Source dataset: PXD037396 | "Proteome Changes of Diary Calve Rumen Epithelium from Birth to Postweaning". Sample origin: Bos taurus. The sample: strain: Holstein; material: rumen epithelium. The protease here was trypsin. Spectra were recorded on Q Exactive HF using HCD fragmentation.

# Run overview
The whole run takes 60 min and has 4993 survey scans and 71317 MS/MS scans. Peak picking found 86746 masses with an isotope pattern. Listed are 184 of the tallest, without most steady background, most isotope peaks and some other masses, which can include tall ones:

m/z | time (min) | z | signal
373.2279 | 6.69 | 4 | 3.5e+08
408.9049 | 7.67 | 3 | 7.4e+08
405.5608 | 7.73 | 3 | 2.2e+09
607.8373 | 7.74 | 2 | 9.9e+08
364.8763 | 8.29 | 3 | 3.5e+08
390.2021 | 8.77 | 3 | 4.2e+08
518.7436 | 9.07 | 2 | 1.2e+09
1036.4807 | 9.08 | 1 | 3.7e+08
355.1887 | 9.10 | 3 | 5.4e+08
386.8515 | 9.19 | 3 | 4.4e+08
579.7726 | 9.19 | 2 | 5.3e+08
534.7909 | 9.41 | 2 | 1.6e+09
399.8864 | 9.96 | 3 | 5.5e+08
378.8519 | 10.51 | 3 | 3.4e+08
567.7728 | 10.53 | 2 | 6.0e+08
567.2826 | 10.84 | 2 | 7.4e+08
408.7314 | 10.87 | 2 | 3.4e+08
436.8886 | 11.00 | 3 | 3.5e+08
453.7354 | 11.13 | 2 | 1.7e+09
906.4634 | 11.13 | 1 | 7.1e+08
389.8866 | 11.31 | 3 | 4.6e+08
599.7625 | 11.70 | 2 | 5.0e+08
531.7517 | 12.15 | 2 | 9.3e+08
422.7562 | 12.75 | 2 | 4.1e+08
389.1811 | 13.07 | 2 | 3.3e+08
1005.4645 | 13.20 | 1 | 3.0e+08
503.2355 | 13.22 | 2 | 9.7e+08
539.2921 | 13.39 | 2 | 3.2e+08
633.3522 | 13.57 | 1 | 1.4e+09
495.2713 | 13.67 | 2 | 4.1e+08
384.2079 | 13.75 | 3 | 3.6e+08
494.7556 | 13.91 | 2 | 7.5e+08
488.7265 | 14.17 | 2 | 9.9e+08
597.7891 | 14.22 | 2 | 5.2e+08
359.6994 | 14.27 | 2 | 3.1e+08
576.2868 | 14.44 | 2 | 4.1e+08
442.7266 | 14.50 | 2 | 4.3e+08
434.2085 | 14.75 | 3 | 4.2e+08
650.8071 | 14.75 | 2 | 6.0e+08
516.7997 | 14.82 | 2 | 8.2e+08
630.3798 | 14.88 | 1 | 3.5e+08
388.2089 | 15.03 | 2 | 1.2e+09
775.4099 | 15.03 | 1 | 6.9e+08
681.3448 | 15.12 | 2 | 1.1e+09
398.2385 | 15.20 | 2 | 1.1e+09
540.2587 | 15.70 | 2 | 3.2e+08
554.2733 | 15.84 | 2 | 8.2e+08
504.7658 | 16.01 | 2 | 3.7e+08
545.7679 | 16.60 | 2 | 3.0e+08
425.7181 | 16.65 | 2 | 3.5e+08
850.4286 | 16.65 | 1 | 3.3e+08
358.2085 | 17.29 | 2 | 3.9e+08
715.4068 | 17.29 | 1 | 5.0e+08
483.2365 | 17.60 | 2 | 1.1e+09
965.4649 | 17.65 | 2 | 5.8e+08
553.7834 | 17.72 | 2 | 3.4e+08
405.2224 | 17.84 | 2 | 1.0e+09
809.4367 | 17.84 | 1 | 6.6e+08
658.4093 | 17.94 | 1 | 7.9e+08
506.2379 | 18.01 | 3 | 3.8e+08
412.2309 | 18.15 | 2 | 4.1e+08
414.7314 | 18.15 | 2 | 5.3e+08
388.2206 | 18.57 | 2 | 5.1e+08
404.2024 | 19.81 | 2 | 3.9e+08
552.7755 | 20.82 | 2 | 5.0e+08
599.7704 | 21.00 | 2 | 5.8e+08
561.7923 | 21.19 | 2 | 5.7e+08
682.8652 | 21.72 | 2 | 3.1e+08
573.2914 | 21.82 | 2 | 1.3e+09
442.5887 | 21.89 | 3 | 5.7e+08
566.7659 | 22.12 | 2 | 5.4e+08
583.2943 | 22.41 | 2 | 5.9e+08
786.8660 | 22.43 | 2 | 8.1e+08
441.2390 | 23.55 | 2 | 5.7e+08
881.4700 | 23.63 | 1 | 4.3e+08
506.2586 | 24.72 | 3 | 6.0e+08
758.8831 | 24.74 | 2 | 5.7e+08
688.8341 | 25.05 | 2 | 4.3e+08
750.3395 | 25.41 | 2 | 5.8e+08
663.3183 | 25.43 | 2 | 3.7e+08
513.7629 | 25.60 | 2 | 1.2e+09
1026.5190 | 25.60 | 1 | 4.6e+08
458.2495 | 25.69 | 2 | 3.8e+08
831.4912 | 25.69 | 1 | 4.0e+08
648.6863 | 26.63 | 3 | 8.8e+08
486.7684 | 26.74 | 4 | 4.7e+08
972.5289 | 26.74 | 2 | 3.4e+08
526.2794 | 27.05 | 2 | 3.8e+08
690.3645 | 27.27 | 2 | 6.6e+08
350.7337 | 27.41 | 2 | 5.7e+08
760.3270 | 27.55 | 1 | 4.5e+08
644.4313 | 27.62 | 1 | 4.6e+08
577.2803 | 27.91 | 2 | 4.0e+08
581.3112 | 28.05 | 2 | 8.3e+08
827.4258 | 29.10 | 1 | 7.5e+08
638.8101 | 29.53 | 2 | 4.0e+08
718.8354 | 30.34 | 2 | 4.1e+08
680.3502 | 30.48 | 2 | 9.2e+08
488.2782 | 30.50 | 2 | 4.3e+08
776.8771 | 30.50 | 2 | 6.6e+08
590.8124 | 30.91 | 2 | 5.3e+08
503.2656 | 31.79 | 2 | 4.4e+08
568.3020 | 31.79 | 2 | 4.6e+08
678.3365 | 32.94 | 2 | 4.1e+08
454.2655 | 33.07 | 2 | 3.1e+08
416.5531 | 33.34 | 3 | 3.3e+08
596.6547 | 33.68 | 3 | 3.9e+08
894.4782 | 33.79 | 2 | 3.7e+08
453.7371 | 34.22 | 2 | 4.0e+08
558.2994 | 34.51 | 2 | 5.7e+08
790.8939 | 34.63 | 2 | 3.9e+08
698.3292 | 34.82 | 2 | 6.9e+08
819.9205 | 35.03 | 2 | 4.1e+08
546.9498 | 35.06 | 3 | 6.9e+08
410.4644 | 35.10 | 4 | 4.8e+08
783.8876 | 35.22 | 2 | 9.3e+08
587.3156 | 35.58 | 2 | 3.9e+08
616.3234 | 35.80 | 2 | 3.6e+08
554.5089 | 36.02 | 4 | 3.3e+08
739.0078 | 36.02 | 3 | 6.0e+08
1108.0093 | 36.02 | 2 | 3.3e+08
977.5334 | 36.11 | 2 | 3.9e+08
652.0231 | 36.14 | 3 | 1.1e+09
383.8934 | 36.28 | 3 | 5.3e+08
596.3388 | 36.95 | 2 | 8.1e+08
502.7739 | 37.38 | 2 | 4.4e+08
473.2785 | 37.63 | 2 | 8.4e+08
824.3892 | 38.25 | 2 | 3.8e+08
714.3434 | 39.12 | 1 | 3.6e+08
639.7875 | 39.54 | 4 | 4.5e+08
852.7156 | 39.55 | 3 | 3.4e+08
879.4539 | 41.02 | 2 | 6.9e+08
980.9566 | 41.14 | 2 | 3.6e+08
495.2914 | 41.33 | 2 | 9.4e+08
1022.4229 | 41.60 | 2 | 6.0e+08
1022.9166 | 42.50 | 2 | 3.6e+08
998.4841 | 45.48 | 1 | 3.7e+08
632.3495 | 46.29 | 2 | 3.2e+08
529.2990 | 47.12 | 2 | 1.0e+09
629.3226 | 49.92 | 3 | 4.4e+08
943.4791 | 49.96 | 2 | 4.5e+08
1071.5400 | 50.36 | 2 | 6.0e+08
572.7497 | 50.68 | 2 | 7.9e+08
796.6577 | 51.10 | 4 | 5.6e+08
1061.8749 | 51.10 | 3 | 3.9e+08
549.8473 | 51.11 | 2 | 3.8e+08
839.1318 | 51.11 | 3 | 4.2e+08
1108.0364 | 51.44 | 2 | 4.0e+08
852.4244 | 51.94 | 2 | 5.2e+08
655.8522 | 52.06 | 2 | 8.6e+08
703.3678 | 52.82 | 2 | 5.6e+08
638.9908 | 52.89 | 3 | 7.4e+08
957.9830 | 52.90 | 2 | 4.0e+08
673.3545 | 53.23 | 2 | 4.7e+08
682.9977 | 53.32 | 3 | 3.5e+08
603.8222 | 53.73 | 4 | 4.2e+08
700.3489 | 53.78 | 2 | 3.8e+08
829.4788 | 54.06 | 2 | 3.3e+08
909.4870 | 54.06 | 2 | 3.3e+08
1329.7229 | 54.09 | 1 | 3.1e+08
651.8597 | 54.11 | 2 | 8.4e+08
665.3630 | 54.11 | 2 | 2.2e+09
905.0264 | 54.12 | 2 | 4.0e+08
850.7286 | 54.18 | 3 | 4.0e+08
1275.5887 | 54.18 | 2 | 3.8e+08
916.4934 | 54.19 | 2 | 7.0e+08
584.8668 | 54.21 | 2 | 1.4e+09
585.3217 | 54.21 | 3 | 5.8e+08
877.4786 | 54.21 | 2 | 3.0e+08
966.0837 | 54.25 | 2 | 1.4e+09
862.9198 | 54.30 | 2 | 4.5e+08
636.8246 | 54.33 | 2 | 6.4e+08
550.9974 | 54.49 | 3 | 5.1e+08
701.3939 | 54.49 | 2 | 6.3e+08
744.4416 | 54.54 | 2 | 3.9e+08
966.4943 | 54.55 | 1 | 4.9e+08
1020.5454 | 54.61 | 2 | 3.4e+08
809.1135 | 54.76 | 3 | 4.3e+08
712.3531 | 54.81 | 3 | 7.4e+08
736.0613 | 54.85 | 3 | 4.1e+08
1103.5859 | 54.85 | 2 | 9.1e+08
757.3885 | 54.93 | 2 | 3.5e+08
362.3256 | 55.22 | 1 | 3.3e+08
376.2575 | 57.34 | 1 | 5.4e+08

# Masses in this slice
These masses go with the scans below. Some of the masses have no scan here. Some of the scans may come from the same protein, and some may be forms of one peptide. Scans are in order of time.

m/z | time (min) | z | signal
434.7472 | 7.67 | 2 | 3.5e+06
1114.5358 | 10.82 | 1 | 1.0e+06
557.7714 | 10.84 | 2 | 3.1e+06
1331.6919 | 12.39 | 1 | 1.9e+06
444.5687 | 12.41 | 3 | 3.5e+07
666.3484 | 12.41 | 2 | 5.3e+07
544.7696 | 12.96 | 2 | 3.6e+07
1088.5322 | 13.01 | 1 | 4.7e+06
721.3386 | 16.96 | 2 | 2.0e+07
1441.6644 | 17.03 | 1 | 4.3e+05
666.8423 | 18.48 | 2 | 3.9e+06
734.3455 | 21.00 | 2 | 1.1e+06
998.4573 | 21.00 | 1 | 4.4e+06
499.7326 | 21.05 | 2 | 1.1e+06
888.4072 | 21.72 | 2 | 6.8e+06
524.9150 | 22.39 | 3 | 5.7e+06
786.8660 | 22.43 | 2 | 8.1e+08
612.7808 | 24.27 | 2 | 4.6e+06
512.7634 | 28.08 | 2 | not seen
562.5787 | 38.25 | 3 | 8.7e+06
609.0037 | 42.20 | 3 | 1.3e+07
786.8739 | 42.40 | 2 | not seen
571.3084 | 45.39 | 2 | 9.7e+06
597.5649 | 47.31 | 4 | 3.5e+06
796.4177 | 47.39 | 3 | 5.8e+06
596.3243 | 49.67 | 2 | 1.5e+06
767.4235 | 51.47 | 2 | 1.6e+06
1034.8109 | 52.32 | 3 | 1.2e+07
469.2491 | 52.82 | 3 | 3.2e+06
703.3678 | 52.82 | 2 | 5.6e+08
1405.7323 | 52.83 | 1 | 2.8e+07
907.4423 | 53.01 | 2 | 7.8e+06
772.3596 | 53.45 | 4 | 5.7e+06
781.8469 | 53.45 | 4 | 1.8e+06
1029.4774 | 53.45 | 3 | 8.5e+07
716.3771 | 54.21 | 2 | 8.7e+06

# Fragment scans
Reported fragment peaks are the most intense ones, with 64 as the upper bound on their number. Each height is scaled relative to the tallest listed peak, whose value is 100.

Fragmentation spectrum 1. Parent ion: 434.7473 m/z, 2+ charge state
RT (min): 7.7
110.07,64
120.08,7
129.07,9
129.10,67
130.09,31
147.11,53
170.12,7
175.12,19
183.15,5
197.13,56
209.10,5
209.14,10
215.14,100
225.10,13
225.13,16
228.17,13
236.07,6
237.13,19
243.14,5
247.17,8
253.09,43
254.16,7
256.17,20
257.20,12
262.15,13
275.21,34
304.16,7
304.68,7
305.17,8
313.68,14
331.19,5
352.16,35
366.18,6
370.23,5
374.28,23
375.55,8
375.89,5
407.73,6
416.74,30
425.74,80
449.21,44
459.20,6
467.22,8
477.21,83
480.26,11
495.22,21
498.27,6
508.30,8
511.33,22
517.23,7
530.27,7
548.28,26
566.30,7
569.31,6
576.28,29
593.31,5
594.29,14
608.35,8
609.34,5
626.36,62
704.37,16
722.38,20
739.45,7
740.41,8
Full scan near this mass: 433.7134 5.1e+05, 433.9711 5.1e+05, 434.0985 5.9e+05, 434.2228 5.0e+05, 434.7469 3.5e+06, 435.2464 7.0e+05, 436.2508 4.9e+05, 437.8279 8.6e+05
Fragment matches: 110.07 (H immonium) | 129.10 (y1-18) | 130.09 (y1-17) | 147.11 (y1) | 209.14 (HV-28 internal) | 215.14 (a2) | 225.10 (DH-28 internal) | 225.13 (b2-18) | 228.17 (VK internal) | 237.13 (HV internal) | 243.14 (b2) | 253.09 (DH internal) | 256.17 (y4^2) | 257.20 (y2-18) | 275.21 (y2) | 304.68 (y5-18^2) | 305.17 (y5-17^2) | 313.68 (y5^2) | 352.16 (DHV internal) | 366.18 (IDH internal) | 370.23 (y6^2) | 374.28 (y3) | 425.74 (precursor-18^2) | 467.22 (a4) | 477.21 (b4-18) | 480.26 (DHVK internal) | 495.22 (b4) | 511.33 (y4) | 566.30 (a5) | 576.28 (b5-18) | 594.29 (b5) | 608.35 (y5-18) | 609.34 (y5-17) | 626.36 (y5) | 704.37 (b6-18) | 722.38 (b6) | 739.45 (y6)
Best hit: EIDHVKK (75%) or ELDHVKK (20%)
The sequence fits with Ile and with Leu.
Protein: KRT6A protein (KRT6A, A4FV94)

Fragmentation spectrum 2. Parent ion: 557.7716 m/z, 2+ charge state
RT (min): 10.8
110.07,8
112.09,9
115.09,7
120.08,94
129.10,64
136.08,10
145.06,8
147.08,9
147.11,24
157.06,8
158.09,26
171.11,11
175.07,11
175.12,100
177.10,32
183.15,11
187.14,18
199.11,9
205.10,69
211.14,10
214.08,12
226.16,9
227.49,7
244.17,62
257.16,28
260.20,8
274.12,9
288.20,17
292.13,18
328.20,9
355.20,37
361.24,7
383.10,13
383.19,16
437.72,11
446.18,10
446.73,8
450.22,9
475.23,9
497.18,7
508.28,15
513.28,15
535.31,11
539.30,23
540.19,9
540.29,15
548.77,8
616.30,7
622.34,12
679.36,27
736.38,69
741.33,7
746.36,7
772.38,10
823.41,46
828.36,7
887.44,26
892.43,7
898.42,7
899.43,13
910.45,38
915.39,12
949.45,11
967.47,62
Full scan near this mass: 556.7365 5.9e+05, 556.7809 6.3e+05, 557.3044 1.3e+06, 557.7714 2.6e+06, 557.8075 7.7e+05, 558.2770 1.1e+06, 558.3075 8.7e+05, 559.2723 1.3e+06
Fragment matches: 120.08 (F immonium) | 129.10 (y1-18) | 145.06 (GS internal) | 147.08 (SS-28 internal) | 147.11 (y1) | 157.06 (SS-18 internal) | 175.07 (SS internal) | 177.10 (a2) | 205.10 (b2) | 260.20 (y2) | 274.12 (b3-18) | 292.13 (b3) | 361.24 (y3) | 446.73 (y10-18^2) | 475.23 (y11-18^2) | 535.31 (y5) | 548.77 (precursor-18^2) | 622.34 (y6) | 679.36 (y7) | 736.38 (y8) | 823.41 (y9) | 892.43 (y10-18) | 910.45 (y10) | 949.45 (y11-18) | 967.47 (y11)
Best hit: FGSSGGSSSTIK (99%)
Protein: KRT6A protein (KRT6A, A4FV94)

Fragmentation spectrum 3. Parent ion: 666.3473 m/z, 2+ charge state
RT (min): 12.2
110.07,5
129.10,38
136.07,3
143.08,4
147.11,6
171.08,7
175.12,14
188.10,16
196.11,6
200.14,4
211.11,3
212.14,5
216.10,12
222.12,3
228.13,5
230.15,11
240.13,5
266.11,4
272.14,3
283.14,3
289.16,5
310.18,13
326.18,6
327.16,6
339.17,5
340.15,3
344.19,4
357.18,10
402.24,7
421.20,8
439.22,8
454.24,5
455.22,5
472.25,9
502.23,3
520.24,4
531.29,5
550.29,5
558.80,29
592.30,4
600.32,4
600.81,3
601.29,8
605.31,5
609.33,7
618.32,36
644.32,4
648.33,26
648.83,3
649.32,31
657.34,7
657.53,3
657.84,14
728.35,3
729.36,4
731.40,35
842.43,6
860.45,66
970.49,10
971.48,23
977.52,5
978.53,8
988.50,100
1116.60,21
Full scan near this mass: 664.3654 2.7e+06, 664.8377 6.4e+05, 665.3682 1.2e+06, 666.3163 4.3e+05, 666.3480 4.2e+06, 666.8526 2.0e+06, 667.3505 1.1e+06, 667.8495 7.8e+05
Fragment matches: 175.12 (y1) | 188.10 (a2) | 200.14 (IN-28 internal) | 212.14 (TK-18 internal) | 216.10 (b2) | 228.13 (IN internal) | 230.15 (TK internal) | 272.14 (y2-17) | 289.16 (y2) | 326.18 (b3-18) | 327.16 (b3-17) | 339.17 (EIN-18 internal) | 344.19 (b3) | 357.18 (EIN internal) | 402.24 (y3) | 454.24 (b4-18) | 455.22 (b4-17) | 472.25 (b4) | 531.29 (y4) | 550.29 (y9-17^2) | 558.80 (y9^2) | 600.81 (y10-17^2) | 601.29 (b5) | 609.33 (y10^2) | 618.32 (y5) | 657.34 (precursor-18^2) | 657.84 (precursor-17^2) | 731.40 (y6) | 842.43 (y7-18) | 860.45 (y7) | 970.49 (y8-18) | 971.48 (y8-17) | 988.50 (y8) | 1116.60 (y9)
Best hit: NTKQEISEINR (99%)
Protein: KRT6A protein (KRT6A, A4FV94)

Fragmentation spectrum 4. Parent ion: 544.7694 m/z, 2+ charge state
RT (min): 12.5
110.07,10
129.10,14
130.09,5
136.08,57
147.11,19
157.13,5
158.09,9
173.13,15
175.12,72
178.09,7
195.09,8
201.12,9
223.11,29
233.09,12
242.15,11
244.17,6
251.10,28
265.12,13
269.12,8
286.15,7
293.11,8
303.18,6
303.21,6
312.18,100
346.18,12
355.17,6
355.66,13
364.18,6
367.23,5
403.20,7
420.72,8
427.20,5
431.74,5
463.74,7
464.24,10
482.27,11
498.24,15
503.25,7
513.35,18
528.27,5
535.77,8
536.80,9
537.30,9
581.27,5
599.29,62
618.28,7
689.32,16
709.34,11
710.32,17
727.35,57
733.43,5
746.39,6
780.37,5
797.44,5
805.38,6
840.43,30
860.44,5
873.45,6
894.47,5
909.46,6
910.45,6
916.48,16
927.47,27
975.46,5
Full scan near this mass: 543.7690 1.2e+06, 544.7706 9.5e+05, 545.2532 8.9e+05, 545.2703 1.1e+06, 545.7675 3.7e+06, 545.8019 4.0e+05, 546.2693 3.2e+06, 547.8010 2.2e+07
Fragment matches: 158.09 (y1-17) | 175.12 (y1) | 269.12 (b3-18) | 286.15 (y2-17) | 303.18 (y2) | 503.25 (y4) | 535.77 (precursor-18^2) | 618.28 (y5) | 689.32 (y6) | 873.45 (y8)
Best hit: QSAIADAEQR (99%)
Protein: KRT6A protein (KRT6A, A4FV94)

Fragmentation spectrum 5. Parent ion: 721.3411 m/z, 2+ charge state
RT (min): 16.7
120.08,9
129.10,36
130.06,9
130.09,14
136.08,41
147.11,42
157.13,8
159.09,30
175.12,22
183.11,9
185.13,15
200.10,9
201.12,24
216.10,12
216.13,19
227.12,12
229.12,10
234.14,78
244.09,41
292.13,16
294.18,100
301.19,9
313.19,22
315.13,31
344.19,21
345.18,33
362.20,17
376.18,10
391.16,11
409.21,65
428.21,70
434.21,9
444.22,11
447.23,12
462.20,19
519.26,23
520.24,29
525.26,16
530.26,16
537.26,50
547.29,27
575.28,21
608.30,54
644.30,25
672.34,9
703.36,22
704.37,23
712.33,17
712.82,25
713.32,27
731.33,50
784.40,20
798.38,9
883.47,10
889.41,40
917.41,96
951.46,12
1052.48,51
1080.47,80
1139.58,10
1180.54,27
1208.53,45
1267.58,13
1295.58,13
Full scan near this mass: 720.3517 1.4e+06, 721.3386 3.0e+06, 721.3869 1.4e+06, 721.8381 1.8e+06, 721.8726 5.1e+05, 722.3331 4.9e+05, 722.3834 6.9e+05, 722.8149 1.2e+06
Fragment matches: 129.10 (y1-18) | 130.09 (y1-17) | 136.08 (Y immonium) | 147.11 (y1) | 159.09 (W immonium) | 216.10 (QS internal) | 216.13 (y2-18) | 227.12 (b2-17) | 234.14 (y2) | 292.13 (YQ internal) | 344.19 (y3-18) | 345.18 (y3-17) | 362.20 (y3) | 444.22 (b4) | 525.26 (y4) | 644.30 (b6) | 712.33 (precursor-18^2) | 712.82 (precursor-17^2) | 713.32 (b7-18) | 731.33 (b7) | 798.38 (y6) | 889.41 (a8) | 917.41 (b8) | 1052.48 (a9) | 1080.47 (b9) | 1180.54 (y10-18) | 1208.53 (b10) | 1295.58 (b11)
Best hit: SRAEAESWYQSK (99%)
Protein: KRT6A protein (KRT6A, A4FV94)

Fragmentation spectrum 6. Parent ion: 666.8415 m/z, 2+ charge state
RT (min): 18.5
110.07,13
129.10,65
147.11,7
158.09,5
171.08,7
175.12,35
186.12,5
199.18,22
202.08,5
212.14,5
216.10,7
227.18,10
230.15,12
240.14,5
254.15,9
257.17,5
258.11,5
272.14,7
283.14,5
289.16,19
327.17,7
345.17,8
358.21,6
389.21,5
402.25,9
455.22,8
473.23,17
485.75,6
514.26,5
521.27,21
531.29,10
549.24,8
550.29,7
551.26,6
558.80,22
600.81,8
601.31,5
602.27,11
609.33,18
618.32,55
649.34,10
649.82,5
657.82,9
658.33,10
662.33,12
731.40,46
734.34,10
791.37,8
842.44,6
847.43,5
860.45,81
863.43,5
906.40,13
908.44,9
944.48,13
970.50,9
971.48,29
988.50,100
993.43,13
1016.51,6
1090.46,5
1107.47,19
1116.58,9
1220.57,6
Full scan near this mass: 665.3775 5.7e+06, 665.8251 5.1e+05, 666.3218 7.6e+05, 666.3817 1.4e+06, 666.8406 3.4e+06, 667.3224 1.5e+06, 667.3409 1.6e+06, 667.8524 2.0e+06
Relative to scan 3, this peptide measures about 0.99 Da heavier. Shared peaks include scan 3's y3, y4, y5, y6, y7, y8, y9^2 and y10^2. Shifted by that mass: scan 3's b3 to 345.17, b4 to 473.23.
Fragment matches: 158.09 (y1-17) | 175.12 (y1) | 258.11 (QE internal) | 272.14 (y2-17) | 289.16 (y2) | 327.17 (b3-18) | 345.17 (b3) | 358.21 (TKQ internal) | 402.25 (y3) | 455.22 (b4-18) | 473.23 (b4) | 485.75 (y8-18^2) | 514.26 (y4-17) | 531.29 (y4) | 550.29 (y9-17^2) | 558.80 (y9^2) | 600.81 (y10-17^2) | 609.33 (y10^2) | 618.32 (y5) | 658.33 (precursor-17^2) | 731.40 (y6) | 842.44 (y7-18) | 860.45 (y7) | 970.50 (y8-18) | 971.48 (y8-17) | 988.50 (y8)
Best hit: N[Deamidated]TKQEISEINR (99%)
Protein: KRT6A protein (KRT6A, A4FV94)

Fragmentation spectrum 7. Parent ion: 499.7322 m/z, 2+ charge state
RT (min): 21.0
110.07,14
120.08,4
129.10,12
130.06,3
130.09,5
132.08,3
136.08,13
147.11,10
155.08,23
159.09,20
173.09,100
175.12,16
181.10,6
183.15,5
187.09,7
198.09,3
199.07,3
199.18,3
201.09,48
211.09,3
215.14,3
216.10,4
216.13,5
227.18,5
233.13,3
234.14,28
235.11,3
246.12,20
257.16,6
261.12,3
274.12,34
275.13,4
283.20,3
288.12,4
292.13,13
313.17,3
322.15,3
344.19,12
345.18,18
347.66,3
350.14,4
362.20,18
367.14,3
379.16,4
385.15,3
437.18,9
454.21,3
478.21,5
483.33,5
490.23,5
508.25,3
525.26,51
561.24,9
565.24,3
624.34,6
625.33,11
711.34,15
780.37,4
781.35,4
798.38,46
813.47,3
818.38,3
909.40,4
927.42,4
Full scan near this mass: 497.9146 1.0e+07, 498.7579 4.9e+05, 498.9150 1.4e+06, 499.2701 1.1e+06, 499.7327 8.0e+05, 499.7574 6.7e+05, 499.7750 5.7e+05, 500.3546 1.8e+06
Relative to scan 5, this peptide measures about 443.22 Da lighter. Shared peaks include scan 5's y1, y2, y3, y4 and y6. Shifted by that mass: that scan's b6 to 201.09 (b2 here), b7 to 288.12 (b3 here).
Fragment matches: 129.10 (y1-18) | 130.09 (y1-17) | 136.08 (Y immonium) | 147.11 (y1) | 159.09 (W immonium) | 173.09 (a2) | 198.09 (QS-18 internal) | 201.09 (b2) | 216.10 (QS internal) | 216.13 (y2-18) | 234.14 (y2) | 246.12 (SW-28 internal) | 274.12 (SW internal) | 288.12 (b3) | 292.13 (YQ internal) | 344.19 (y3-18) | 345.18 (y3-17) | 347.66 (y5-17^2) | 362.20 (y3) | 379.16 (YQS internal) | 437.18 (SWY internal) | 478.21 (WYQ internal) | 525.26 (y4) | 565.24 (SWYQ internal) | 711.34 (y5) | 780.37 (y6-18) | 781.35 (y6-17) | 798.38 (y6) | 909.40 (y7-18) | 927.42 (y7)
Best hit: AESWYQSK (99%)
Protein: KRT6A protein (KRT6A, A4FV94)

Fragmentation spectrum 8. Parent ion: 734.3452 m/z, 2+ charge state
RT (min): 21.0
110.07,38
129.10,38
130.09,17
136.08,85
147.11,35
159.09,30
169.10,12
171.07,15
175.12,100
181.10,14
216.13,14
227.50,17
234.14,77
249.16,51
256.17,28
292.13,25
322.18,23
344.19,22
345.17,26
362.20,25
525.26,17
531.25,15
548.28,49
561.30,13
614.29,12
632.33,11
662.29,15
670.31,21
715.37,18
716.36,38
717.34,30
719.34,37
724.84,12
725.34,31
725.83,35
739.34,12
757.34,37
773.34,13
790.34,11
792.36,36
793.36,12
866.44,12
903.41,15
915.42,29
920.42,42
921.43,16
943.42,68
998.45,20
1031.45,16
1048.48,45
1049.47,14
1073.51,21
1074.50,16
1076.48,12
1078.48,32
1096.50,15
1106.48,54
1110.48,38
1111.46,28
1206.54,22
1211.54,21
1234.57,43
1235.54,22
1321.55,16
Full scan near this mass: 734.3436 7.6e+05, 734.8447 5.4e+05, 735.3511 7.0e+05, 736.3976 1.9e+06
Against scan 5, the neutral mass is about 26.01 Da heavier. The peaks in common include that scan's y1, y2, y3 and y4. Moved by the same mass: that scan's b6 to 670.31, b7 to 757.34, b8 to 943.42, b9 to 1106.48, b10 to 1234.57.
Fragment matches: 129.10 (y1-18) | 130.09 (y1-17) | 136.08 (Y immonium) | 147.11 (y1) | 159.09 (W immonium) | 216.13 (y2-18) | 234.14 (y2) | 344.19 (y3-18) | 345.17 (y3-17) | 362.20 (y3) | 525.26 (y4) | 670.31 (b6) | 725.34 (precursor-18^2) | 725.83 (precursor-17^2) | 739.34 (b7-18) | 757.34 (b7) | 915.42 (a8) | 943.42 (b8) | 998.45 (y8) | 1078.48 (a9) | 1106.48 (b9) | 1110.48 (y9-17) | 1206.54 (a10) | 1234.57 (b10) | 1321.55 (b11)
Best hit: [Delta:H(2)C(2)]-SRAEAESWYQSK (60%)
Protein: KRT6A protein (KRT6A, A4FV94), if the peptide is right

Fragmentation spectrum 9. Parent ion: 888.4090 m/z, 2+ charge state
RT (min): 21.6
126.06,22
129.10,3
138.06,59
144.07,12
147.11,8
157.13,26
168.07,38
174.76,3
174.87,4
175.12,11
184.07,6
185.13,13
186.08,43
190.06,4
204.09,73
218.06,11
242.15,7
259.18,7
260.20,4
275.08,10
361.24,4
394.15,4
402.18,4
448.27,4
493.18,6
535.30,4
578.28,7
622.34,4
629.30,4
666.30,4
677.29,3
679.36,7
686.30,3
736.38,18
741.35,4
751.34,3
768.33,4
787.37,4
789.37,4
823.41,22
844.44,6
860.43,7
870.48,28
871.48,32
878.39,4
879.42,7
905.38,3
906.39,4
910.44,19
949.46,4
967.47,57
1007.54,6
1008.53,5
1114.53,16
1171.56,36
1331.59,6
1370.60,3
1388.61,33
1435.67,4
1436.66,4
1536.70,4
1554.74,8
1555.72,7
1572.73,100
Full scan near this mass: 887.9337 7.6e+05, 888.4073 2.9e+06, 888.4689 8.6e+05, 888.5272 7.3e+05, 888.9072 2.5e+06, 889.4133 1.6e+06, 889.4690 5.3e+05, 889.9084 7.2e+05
Fragment matches: 129.10 (y1-18) | 138.06 (HexNAc fragment oxonium) | 144.07 (HexNAc fragment oxonium) | 147.11 (y1) | 157.13 (a2) | 168.07 (HexNAc-2H2O oxonium) | 185.13 (b2) | 186.08 (HexNAc-H2O oxonium) | 190.06 (GC[Carbamidomethyl]-28 internal) | 204.09 (HexNAc oxonium) | 218.06 (GC[Carbamidomethyl] internal) | 242.15 (b3) | 260.20 (y2) | 275.08 (GC[Carbamidomethyl]G internal) | 361.24 (y3) | 402.18 (b4) | 448.27 (y4) | 535.30 (y5) | 622.34 (y6) | 666.30 (y14^2) | 679.36 (y7) | 736.38 (y8) | 751.34 (y16^2) | 823.41 (y9) | 910.44 (y10) | 949.46 (y11-18) | 967.47 (y11) | 1114.53 (y12) | 1171.56 (y13) | 1331.59 (y14) | 1370.60 (y15-18) | 1388.61 (y15) | 1572.73 (Y0)
Best hit: AIGC[Carbamidomethyl]GFGSSGGSSSTIK with O-linked sugar of composition HexNAc1 (+203.079 Da) (unlocalised) (90%)
Protein: KRT6A protein (KRT6A, A4FV94)

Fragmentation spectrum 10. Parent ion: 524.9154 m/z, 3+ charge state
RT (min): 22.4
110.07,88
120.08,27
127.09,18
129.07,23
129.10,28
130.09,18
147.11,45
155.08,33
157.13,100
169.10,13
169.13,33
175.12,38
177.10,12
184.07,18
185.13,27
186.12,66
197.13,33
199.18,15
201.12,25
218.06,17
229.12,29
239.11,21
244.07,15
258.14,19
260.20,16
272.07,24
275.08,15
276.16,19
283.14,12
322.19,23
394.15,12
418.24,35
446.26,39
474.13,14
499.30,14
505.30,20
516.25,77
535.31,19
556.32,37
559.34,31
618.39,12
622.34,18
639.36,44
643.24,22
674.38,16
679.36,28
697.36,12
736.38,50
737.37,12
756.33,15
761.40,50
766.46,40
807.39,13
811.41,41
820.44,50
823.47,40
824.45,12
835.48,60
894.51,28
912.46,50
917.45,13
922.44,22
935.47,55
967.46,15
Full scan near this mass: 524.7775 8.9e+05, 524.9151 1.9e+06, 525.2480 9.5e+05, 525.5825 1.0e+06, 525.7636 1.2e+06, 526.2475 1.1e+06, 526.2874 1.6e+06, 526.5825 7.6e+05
Compared with scan 2, this peptide measures about 458.20 Da heavier. The peaks in common include scan 2's y1, y2, y5, y6, y7 and y8.
Fragment matches: 120.08 (F immonium) | 129.10 (y1-18) | 130.09 (y1-17) | 147.11 (y1) | 157.13 (a2) | 185.13 (b2) | 260.20 (y2) | 535.31 (y5) | 622.34 (y6) | 679.36 (y7) | 736.38 (y8)
Best hit: AIGC[Carbamidomethyl]GFGSSGGSSSTIK (99%)
Protein: KRT6A protein (KRT6A, A4FV94)

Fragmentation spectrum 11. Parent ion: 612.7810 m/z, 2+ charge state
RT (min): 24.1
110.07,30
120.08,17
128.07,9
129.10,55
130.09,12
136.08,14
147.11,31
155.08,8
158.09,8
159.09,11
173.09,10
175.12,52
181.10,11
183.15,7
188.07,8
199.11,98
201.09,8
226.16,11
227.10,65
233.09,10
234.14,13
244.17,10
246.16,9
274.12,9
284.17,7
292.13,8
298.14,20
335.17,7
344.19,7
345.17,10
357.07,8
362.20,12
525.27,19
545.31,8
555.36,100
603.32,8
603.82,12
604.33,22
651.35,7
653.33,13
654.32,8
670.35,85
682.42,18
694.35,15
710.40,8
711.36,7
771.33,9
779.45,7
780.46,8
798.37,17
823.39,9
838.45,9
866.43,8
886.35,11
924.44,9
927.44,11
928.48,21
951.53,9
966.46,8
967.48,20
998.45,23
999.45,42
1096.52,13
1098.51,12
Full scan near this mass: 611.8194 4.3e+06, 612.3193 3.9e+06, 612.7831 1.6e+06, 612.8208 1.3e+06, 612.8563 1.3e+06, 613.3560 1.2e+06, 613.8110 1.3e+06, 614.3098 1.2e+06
Against scan 5, this peptide measures about 217.12 Da lighter. The peaks in common include scan 5's y1, y2, y3, y4 and y6. Shifted by that mass: scan 5's b4 to 227.10 (b2 here).
Fragment matches: 129.10 (y1-18) | 130.09 (y1-17) | 136.08 (Y immonium) | 147.11 (y1) | 159.09 (W immonium) | 199.11 (a2) | 227.10 (b2) | 234.14 (y2) | 298.14 (b3) | 344.19 (y3-18) | 345.17 (y3-17) | 362.20 (y3) | 525.27 (y4) | 798.37 (y6) | 998.45 (y8)
Best hit: [Delta:H(2)C(2)]-AEAESWYQSK (80%)
Protein: KRT6A protein (KRT6A, A4FV94), if the peptide is right

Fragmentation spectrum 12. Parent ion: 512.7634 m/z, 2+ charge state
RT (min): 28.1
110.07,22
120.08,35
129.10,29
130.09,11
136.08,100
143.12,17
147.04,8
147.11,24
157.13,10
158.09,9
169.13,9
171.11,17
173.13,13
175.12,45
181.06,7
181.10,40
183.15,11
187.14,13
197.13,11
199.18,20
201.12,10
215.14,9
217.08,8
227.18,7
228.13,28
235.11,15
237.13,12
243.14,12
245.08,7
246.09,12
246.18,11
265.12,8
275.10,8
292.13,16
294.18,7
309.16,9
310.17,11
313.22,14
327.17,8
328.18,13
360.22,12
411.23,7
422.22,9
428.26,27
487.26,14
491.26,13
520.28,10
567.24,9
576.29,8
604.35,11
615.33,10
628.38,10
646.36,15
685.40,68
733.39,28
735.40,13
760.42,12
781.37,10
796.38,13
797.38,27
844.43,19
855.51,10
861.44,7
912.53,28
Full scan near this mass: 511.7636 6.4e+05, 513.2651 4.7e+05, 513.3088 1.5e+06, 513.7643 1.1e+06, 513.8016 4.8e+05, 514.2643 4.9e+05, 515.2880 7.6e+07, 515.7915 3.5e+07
Fragment matches: 129.10 (y1-18) | 130.09 (y1-17) | 136.08 (Y immonium) | 147.11 (y1) | 246.18 (y2) | 275.10 (b2-17) | 292.13 (b2) | 360.22 (y3) | 422.22 (y7-18^2) | 491.26 (y4) | 604.35 (y5) | 733.39 (y6) | 844.43 (y7-17) | 861.44 (y7)
Best hit: YQELMNVK (99%)
Protein: KRT6A protein (KRT6A, A4FV94) (or a close relative)

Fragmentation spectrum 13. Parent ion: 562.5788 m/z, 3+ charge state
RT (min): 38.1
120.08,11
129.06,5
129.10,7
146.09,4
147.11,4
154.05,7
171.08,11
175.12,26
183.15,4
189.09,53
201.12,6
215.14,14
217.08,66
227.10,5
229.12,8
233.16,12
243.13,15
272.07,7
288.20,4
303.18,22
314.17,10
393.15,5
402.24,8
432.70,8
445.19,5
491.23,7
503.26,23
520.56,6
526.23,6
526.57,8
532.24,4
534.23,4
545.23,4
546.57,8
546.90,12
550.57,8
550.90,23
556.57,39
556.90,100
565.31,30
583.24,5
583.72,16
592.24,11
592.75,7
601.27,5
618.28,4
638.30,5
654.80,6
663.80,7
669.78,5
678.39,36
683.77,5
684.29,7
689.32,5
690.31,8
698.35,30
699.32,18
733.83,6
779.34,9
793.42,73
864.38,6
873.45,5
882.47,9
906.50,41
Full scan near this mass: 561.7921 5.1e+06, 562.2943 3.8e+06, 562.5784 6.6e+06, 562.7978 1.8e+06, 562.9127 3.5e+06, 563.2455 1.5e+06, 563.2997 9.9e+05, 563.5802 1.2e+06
Fragment matches: none
Best hit: no confident match

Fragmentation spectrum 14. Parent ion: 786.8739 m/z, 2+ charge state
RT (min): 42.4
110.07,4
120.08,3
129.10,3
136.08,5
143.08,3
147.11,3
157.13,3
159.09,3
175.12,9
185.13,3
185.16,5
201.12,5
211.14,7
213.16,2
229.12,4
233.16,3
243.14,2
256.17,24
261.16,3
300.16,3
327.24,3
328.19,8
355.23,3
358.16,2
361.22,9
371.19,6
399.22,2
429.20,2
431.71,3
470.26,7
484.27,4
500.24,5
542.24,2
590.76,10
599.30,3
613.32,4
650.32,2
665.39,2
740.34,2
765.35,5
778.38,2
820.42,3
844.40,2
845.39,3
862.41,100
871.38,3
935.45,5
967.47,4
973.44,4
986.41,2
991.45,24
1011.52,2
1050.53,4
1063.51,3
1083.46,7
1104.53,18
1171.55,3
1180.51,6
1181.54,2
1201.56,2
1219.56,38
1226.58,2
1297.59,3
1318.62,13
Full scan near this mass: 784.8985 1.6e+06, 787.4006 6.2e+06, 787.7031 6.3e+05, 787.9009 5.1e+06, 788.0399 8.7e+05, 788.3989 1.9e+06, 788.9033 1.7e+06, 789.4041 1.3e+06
Fragment matches: 120.08 (F immonium) | 129.10 (y1-18) | 147.11 (y1) | 157.13 (a2) | 185.13 (b2) | 967.47 (y11) | 1171.55 (y13)
Best hit: AIGC[Carbamidomethyl]GFGSSGGSSSTIK (90%)
Protein: KRT6A protein (KRT6A, A4FV94)
Likely interfering peptide: AALVDLEPGTMDSVR, charge 2, m/z 787.40; its peaks: 143.08 (b2) | 175.12 (y1) | 256.17 (b3) | 355.23 (b4) | 361.22 (y3) | 470.26 (b5) | 862.41 (y8) | 991.45 (y9) | 1104.53 (y10) | 1219.56 (y11) | 1318.62 (y12)

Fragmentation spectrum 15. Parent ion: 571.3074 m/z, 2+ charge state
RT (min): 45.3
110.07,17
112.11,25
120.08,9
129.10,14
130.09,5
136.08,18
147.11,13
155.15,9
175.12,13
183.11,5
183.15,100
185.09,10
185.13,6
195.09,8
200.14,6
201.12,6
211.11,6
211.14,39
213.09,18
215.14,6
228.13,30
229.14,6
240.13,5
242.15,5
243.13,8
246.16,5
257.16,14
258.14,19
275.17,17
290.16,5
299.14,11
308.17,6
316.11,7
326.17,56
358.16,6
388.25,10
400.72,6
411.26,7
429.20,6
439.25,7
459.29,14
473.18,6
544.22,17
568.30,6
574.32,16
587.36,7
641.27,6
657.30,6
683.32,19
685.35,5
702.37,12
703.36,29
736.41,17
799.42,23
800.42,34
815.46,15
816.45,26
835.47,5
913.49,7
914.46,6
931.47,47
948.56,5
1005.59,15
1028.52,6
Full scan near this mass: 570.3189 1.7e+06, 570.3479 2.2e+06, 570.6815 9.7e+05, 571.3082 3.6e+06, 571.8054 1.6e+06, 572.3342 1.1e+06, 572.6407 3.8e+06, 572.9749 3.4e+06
Fragment matches: 112.11 (a1) | 129.10 (y1-18) | 130.09 (y1-17) | 147.11 (y1) | 183.15 (a2) | 185.13 (AL internal) | 211.14 (b2) | 215.14 (LE-28 internal) | 242.15 (LQ internal) | 243.13 (LE internal) | 257.16 (y2-18) | 258.14 (y2-17) | 275.17 (y2) | 316.11 (EDA internal) | 326.17 (b3) | 358.16 (DLE internal) | 388.25 (y3) | 411.26 (a4) | 429.20 (ADLE internal) | 439.25 (b4) | 459.29 (y4) | 568.30 (b5) | 574.32 (y5) | 683.32 (b6) | 685.35 (y6-18) | 703.36 (y6) | 799.42 (y7-17) | 816.45 (y7) | 931.47 (y8)
Best hit: [Delta:H(2)C(2)]-LADLEDALQK (75%)
Protein: KRT6A protein (KRT6A, A4FV94), if the peptide is right

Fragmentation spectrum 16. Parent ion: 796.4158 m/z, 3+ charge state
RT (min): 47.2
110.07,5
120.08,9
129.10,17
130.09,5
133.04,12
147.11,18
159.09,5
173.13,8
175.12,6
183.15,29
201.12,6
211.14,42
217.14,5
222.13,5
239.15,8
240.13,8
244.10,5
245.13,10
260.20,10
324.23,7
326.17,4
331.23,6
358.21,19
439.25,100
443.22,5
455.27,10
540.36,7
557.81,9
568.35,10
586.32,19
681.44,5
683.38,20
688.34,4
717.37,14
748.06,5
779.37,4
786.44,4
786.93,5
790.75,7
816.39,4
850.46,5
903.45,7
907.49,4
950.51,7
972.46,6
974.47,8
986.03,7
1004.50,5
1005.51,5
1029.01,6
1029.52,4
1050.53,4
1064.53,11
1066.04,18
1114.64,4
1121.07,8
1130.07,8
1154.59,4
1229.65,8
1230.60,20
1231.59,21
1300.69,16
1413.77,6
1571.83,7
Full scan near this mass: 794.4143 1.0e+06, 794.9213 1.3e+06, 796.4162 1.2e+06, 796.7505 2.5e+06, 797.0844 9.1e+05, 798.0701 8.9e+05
Fragment matches: 120.08 (b2-18^2) | 129.10 (y1-18) | 130.09 (y1-17) | 133.04 (C(cam) immonium) | 147.11 (y1) | 239.15 (b2-18) | 240.13 (b2-17) | 260.20 (y2) | 331.23 (y3) | 443.22 (b8-18^2) | 557.81 (y10^2) | 688.34 (b6) | 790.75 (precursor-17^3) | 816.39 (b7) | 850.46 (y16^2) | 903.45 (b8) | 950.51 (y18^2) | 972.46 (b18^2) | 974.47 (b9) | 986.03 (y19^2) | 1029.01 (b19^2) | 1064.53 (b20^2) | 1066.04 (y20^2) | 1114.64 (y10) | 1121.07 (b21^2) | 1130.07 (y21^2) | 1229.65 (y11) | 1300.69 (y12) | 1413.77 (y13) | 1571.83 (y15)
Best hit: KQC[Carbamidomethyl]ASLQSAIADAEQRGELALK (99%)
Protein: KRT6A protein (KRT6A, A4FV94)

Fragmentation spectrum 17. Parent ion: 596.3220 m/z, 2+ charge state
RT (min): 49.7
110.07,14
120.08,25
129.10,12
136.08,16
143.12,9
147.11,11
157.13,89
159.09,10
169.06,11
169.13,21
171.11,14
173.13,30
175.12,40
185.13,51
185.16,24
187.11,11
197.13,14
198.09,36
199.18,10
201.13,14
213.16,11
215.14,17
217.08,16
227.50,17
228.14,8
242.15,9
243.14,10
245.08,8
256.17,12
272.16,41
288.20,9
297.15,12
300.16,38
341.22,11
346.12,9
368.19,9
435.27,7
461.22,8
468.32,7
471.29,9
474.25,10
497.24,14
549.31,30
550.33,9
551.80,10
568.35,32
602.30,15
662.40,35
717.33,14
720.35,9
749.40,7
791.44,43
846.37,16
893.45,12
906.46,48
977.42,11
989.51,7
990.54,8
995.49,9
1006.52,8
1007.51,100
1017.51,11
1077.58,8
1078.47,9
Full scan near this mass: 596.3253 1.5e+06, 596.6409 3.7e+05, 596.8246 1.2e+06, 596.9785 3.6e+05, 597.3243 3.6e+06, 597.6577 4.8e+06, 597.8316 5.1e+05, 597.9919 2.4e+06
Fragment matches: 120.08 (F immonium) | 157.13 (a2) | 175.12 (y1) | 185.13 (b2) | 197.13 (LT-18 internal) | 215.14 (LT internal) | 217.08 (TD internal) | 245.08 (DE internal) | 288.20 (y2) | 346.12 (TDE internal) | 435.27 (y3) | 549.31 (y4) | 551.80 (y9-18^2) | 662.40 (y5) | 791.44 (y6) | 906.46 (y7) | 989.51 (y8-18) | 1007.51 (y8) | 1017.51 (b9)
Best hit: ALTDEINFLR (99%)
Protein: KRT6A protein (KRT6A, A4FV94)

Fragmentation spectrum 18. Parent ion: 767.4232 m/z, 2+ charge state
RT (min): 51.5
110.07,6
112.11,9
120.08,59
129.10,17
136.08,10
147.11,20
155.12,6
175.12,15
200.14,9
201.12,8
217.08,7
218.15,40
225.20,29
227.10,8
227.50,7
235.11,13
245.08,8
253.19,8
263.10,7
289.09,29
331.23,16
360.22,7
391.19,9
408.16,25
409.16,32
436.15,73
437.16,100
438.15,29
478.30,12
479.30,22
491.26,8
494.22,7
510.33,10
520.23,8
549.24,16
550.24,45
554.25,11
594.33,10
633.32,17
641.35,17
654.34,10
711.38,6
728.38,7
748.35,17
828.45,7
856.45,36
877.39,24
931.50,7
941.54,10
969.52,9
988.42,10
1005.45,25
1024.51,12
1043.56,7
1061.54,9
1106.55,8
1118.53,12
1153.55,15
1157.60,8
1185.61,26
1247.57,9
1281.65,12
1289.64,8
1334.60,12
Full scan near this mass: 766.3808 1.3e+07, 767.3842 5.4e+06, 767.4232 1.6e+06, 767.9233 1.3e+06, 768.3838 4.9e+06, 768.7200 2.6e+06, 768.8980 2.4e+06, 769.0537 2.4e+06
Fragment matches: 112.11 (a1) | 129.10 (y1-18) | 136.08 (Y immonium) | 147.11 (y1) | 225.20 (a2) | 253.19 (b2) | 360.22 (y3) | 491.26 (y4) | 510.33 (b4) | 1024.51 (y8) | 1043.56 (b8) | 1153.55 (y9) | 1157.60 (b9-17) | 1281.65 (y10)
Best hit: [Delta:H(2)C(2)]-LLKEYQELMNVK (35%)
Protein: KRT6A protein (KRT6A, A4FV94), if the peptide is right

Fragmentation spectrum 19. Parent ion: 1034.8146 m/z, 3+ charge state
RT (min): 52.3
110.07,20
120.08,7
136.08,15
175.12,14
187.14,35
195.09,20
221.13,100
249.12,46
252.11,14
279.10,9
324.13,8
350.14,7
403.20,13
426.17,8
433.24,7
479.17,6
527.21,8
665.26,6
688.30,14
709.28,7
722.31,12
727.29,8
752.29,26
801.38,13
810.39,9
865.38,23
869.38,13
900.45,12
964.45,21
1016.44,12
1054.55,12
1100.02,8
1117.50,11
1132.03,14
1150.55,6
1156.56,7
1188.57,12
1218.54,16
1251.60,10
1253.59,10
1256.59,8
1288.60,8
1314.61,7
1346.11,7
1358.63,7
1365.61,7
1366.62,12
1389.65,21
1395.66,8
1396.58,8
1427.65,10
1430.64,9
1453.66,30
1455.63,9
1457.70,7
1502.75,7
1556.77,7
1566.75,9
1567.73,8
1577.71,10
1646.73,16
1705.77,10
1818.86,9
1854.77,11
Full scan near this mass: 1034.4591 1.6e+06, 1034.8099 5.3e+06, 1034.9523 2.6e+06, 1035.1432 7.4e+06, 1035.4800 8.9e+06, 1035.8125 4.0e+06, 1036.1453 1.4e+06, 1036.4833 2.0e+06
Fragment matches: 110.07 (H immonium) | 120.08 (F immonium) | 136.08 (Y immonium) | 175.12 (y1) | 221.13 (a2) | 249.12 (b2) | 279.10 (YD internal) | 324.13 (y5-18^2) | 350.14 (YDA internal) | 403.20 (y3) | 426.17 (FYD internal) | 479.17 (YDAE internal) | 527.21 (b4) | 665.26 (y5) | 688.30 (y6-64) | 709.28 (b6-18) | 727.29 (b6) | 752.29 (y6) | 801.38 (y7-64) | 865.38 (y7) | 900.45 (y8-64) | 964.45 (y8) | 1100.02 (y20-64^2) | 1132.03 (y20^2) | 1150.55 (y10) | 1156.56 (y21-64^2) | 1188.57 (y21^2) | 1251.60 (y11) | 1288.60 (y23^2) | 1346.11 (y24^2) | 1366.62 (y12) | 1389.65 (y13-64) | 1427.65 (y25^2) | 1453.66 (y13) | 1455.63 (b26-18^2) | 1502.75 (y14-64) | 1566.75 (y14)
Best hit: TFYDAELAQMQTHISDTSVVLSM[Oxidation]DNNR (99%)
Protein: KRT6A protein (KRT6A, A4FV94)
Likely interfering peptide: HNIQFSSFDIFSDEEVR, charge 2, m/z 1035.47; its peaks: 252.11 (b2) | 1430.64 (y12) | 1577.71 (y13) | 1705.77 (y14) | 1818.86 (y15)

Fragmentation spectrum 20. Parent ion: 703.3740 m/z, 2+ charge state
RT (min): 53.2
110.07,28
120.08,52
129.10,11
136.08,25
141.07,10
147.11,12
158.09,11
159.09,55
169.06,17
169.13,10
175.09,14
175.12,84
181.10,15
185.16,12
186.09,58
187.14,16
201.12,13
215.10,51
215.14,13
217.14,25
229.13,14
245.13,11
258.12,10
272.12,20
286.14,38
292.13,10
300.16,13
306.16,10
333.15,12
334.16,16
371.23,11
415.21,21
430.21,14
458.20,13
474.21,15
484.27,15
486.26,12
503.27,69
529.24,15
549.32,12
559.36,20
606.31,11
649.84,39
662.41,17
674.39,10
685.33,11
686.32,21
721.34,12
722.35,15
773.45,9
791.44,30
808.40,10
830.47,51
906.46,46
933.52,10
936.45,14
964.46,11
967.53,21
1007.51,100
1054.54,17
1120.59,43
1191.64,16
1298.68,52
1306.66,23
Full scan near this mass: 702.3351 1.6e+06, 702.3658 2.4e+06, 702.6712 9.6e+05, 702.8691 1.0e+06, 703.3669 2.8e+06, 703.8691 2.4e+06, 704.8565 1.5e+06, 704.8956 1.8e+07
Compared with scan 17, this peptide measures about 214.10 Da heavier. The peaks in common include scan 17's y1, y4, y5, y6, y7 and y8.
Fragment matches: 120.08 (F immonium) | 158.09 (y1-17) | 175.12 (y1) | 215.10 (b2) | 286.14 (b3) | 300.16 (DAL internal) | 549.32 (y4) | 662.41 (y5) | 791.44 (y6) | 906.46 (y7) | 1007.51 (y8) | 1120.59 (y9) | 1191.64 (y10) | 1306.66 (y11)
Best hit: VDALTDEINFLR (99%)
Protein: KRT6A protein (KRT6A, A4FV94)

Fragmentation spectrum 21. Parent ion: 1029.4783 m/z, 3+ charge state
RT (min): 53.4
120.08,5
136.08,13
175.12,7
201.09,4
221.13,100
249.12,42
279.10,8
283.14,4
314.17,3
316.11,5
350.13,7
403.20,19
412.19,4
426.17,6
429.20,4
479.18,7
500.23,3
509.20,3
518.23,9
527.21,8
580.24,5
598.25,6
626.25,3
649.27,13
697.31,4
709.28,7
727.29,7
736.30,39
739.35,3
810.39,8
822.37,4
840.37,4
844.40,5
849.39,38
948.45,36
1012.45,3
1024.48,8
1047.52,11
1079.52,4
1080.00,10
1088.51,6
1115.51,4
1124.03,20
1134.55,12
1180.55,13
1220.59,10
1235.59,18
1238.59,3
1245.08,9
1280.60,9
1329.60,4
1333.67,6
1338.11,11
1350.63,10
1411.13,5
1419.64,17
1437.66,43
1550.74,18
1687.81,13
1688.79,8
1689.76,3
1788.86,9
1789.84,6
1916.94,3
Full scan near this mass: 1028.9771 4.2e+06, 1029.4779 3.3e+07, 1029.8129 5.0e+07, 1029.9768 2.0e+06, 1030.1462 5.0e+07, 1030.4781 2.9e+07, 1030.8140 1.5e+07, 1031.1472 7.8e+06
Against scan 19, this peptide measures about 16.01 Da lighter. Shared peaks include that scan's b2, b4, b6, y1 and y3. Moved by the same mass: that scan's y6 to 736.30, y7 to 849.39, y8 to 948.45, y10 to 1134.55, y11 to 1235.59.
Fragment matches: 120.08 (F immonium) | 136.08 (Y immonium) | 175.12 (y1) | 201.09 (AE internal) | 221.13 (a2) | 249.12 (b2) | 279.10 (YD internal) | 314.17 (AEL internal) | 316.11 (DAE internal) | 350.13 (YDA internal) | 403.20 (y3) | 412.19 (b3) | 426.17 (FYD internal) | 429.20 (DAEL internal) | 479.18 (YDAE internal) | 509.20 (b4-18) | 518.23 (y4) | 527.21 (b4) | 580.24 (b5-18) | 598.25 (b5) | 649.27 (y5) | 709.28 (b6-18) | 727.29 (b6) | 736.30 (y6) | 822.37 (b7-18) | 840.37 (b7) | 844.40 (y15^2) | 849.39 (y7) | 948.45 (y8) | 1024.48 (y18^2) | 1047.52 (y9) | 1079.52 (y19-18^2) | 1080.00 (y19-17^2) | 1088.51 (y19^2) | 1115.51 (y20-17^2) | 1124.03 (y20^2) | 1134.55 (y10) | 1180.55 (y21^2) | 1235.59 (y11) | 1245.08 (y22^2) | 1280.60 (y23^2) | 1329.60 (y24-17^2) | 1338.11 (y24^2) | 1350.63 (y12) | 1411.13 (y25-17^2) | 1419.64 (y25^2) | 1437.66 (y13) | 1550.74 (y14) | 1687.81 (y15) | 1788.86 (y16)
Best hit: TFYDAELAQMQTHISDTSVVLSMDNNR (99%)
Protein: KRT6A protein (KRT6A, A4FV94)

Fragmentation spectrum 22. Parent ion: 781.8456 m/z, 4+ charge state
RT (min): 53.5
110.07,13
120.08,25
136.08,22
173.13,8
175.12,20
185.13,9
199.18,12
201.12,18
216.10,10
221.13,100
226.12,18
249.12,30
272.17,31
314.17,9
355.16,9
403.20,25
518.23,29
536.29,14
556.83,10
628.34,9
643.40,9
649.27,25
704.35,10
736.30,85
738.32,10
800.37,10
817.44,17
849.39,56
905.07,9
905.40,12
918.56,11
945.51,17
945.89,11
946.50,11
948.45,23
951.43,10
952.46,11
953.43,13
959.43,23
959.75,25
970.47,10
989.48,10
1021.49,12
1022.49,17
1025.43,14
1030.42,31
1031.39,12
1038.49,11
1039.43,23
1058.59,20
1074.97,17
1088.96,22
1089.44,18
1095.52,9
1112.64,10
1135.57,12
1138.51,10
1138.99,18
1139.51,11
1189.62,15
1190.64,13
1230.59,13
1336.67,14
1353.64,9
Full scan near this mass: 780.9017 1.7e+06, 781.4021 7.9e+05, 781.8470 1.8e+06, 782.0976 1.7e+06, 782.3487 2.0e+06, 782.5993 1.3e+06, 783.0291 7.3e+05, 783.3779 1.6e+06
Fragment matches: 110.07 (H immonium) | 120.08 (F immonium) | 136.08 (Y immonium) | 173.13 (IS-28 internal) | 175.12 (y1) | 185.13 (LA internal) | 201.12 (IS internal) | 221.13 (a2) | 249.12 (b2) | 314.17 (AEL internal) | 403.20 (y3) | 518.23 (y4) | 649.27 (y5) | 736.30 (y6) | 738.32 (y13^2) | 849.39 (y7) | 905.07 (y24^3) | 905.40 (y16-17^2) | 948.45 (y8) | 959.43 (y25^3) | 1030.42 (b18-18^2) | 1039.43 (b18^2) | 1088.96 (b19^2) | 1138.51 (b20^2)
Best hit: TFYDAELAQMQTHISDTSVVLSMDNNR plus a calcium ion in place of two protons (+37.947 Da), site not determined (40%)
Protein: KRT6A protein (KRT6A, A4FV94), if the peptide is right

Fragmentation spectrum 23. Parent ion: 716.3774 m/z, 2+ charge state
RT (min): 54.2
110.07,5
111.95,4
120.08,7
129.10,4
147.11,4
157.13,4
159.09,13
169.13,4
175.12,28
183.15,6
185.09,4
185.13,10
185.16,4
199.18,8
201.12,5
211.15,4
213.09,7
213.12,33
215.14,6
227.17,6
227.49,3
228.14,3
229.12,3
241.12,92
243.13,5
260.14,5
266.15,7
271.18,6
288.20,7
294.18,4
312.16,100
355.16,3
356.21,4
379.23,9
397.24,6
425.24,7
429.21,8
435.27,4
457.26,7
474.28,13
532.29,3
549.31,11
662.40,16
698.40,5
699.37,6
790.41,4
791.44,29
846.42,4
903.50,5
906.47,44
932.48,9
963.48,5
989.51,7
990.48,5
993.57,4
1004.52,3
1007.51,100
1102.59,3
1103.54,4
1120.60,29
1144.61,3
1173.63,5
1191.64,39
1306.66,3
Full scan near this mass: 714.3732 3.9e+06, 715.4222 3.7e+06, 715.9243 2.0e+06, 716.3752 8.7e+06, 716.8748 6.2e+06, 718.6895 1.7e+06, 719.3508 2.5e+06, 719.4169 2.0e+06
Compared with scan 20, the neutral mass is about 26.01 Da heavier. Shared peaks include that scan's y4, y5, y6, y7, y8, y9, y10 and y11. Shifted by that mass: scan 20's b3 to 312.16.
Fragment matches: 120.08 (F immonium) | 157.13 (AL-28 internal) | 175.12 (y1) | 185.13 (AL internal) | 213.12 (a2) | 215.14 (LT internal) | 228.14 (IN internal) | 241.12 (b2) | 243.13 (EI internal) | 271.18 (y2-17) | 288.20 (y2) | 312.16 (b3) | 397.24 (a4) | 425.24 (b4) | 435.27 (y3) | 532.29 (y4-17) | 549.31 (y4) | 662.40 (y5) | 791.44 (y6) | 906.47 (y7) | 989.51 (y8-18) | 1007.51 (y8) | 1102.59 (y9-18) | 1120.60 (y9) | 1173.63 (y10-18) | 1191.64 (y10) | 1306.66 (y11)
Best hit: [Delta:H(2)C(2)]-VDALTDEINFLR (85%)
Protein: KRT6A protein (KRT6A, A4FV94)

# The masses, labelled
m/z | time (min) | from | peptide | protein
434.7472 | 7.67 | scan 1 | EIDHVKK (I or L uncertain) | KRT6A
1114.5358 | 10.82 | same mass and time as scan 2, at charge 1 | FGSSGGSSSTIK | KRT6A
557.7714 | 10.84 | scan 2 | FGSSGGSSSTIK | KRT6A
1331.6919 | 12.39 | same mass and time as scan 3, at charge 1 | NTKQEISEINR | KRT6A
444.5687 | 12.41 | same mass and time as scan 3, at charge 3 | NTKQEISEINR | KRT6A
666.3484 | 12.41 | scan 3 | NTKQEISEINR | KRT6A
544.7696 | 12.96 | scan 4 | QSAIADAEQR | KRT6A
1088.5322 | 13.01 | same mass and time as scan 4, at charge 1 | QSAIADAEQR | KRT6A
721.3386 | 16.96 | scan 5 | SRAEAESWYQSK | KRT6A
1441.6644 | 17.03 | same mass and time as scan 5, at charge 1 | SRAEAESWYQSK | KRT6A
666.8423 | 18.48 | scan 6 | N[Deamidated]TKQEISEINR | KRT6A
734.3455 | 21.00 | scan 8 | [Delta:H(2)C(2)]-SRAEAESWYQSK (uncertain) | KRT6A, if the peptide is right
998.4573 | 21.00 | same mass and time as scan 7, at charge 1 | AESWYQSK | KRT6A
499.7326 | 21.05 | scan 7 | AESWYQSK | KRT6A
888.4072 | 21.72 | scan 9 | AIGC[Carbamidomethyl]GFGSSGGSSSTIK with O-linked sugar of composition HexNAc1 (+203.079 Da); the site is not settled | KRT6A
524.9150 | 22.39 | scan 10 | AIGC[Carbamidomethyl]GFGSSGGSSSTIK | KRT6A
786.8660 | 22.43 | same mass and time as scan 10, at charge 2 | AIGC[Carbamidomethyl]GFGSSGGSSSTIK | KRT6A
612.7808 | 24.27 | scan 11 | [Delta:H(2)C(2)]-AEAESWYQSK (uncertain) | KRT6A, if the peptide is right
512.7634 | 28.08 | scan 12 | YQELMNVK | KRT6A (or a close relative)
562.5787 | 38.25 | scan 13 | unknown | -
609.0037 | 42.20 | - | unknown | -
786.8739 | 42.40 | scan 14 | AIGC[Carbamidomethyl]GFGSSGGSSSTIK | KRT6A
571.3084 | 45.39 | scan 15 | [Delta:H(2)C(2)]-LADLEDALQK (uncertain) | KRT6A, if the peptide is right
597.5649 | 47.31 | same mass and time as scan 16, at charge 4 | KQC[Carbamidomethyl]ASLQSAIADAEQRGELALK | KRT6A
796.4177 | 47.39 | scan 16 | KQC[Carbamidomethyl]ASLQSAIADAEQRGELALK | KRT6A
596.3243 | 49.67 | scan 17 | ALTDEINFLR | KRT6A
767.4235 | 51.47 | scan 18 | [Delta:H(2)C(2)]-LLKEYQELMNVK (only a guess) | KRT6A, if the peptide is right
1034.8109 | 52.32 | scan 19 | TFYDAELAQMQTHISDTSVVLSM[Oxidation]DNNR | KRT6A
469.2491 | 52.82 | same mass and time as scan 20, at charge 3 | VDALTDEINFLR | KRT6A
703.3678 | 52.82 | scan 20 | VDALTDEINFLR | KRT6A
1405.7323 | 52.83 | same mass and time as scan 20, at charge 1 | VDALTDEINFLR | KRT6A
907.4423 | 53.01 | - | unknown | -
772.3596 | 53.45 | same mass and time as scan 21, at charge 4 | TFYDAELAQMQTHISDTSVVLSMDNNR | KRT6A
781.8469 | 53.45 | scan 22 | TFYDAELAQMQTHISDTSVVLSMDNNR with a calcium ion in place of two protons (+37.947 Da) (unlocalised) (only a guess) | KRT6A, if the peptide is right
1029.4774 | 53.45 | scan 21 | TFYDAELAQMQTHISDTSVVLSMDNNR | KRT6A
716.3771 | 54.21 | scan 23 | [Delta:H(2)C(2)]-VDALTDEINFLR | KRT6A

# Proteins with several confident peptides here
- Scans 1, 2, 3, 4, 5, 6, 7, 9, 10, 12, 14, 16, 17, 19, 20, 21 and 23: 12 peptides of KRT6A protein (KRT6A, A4FV94). These scans cover residues 288-326, 348-359, 376-386, 394-421, 448-455 and 540-556 of its 571 residues. 1 of the peptides could also come from a close relative. Scans 8, 11, 15, 18 and 22 may belong here too.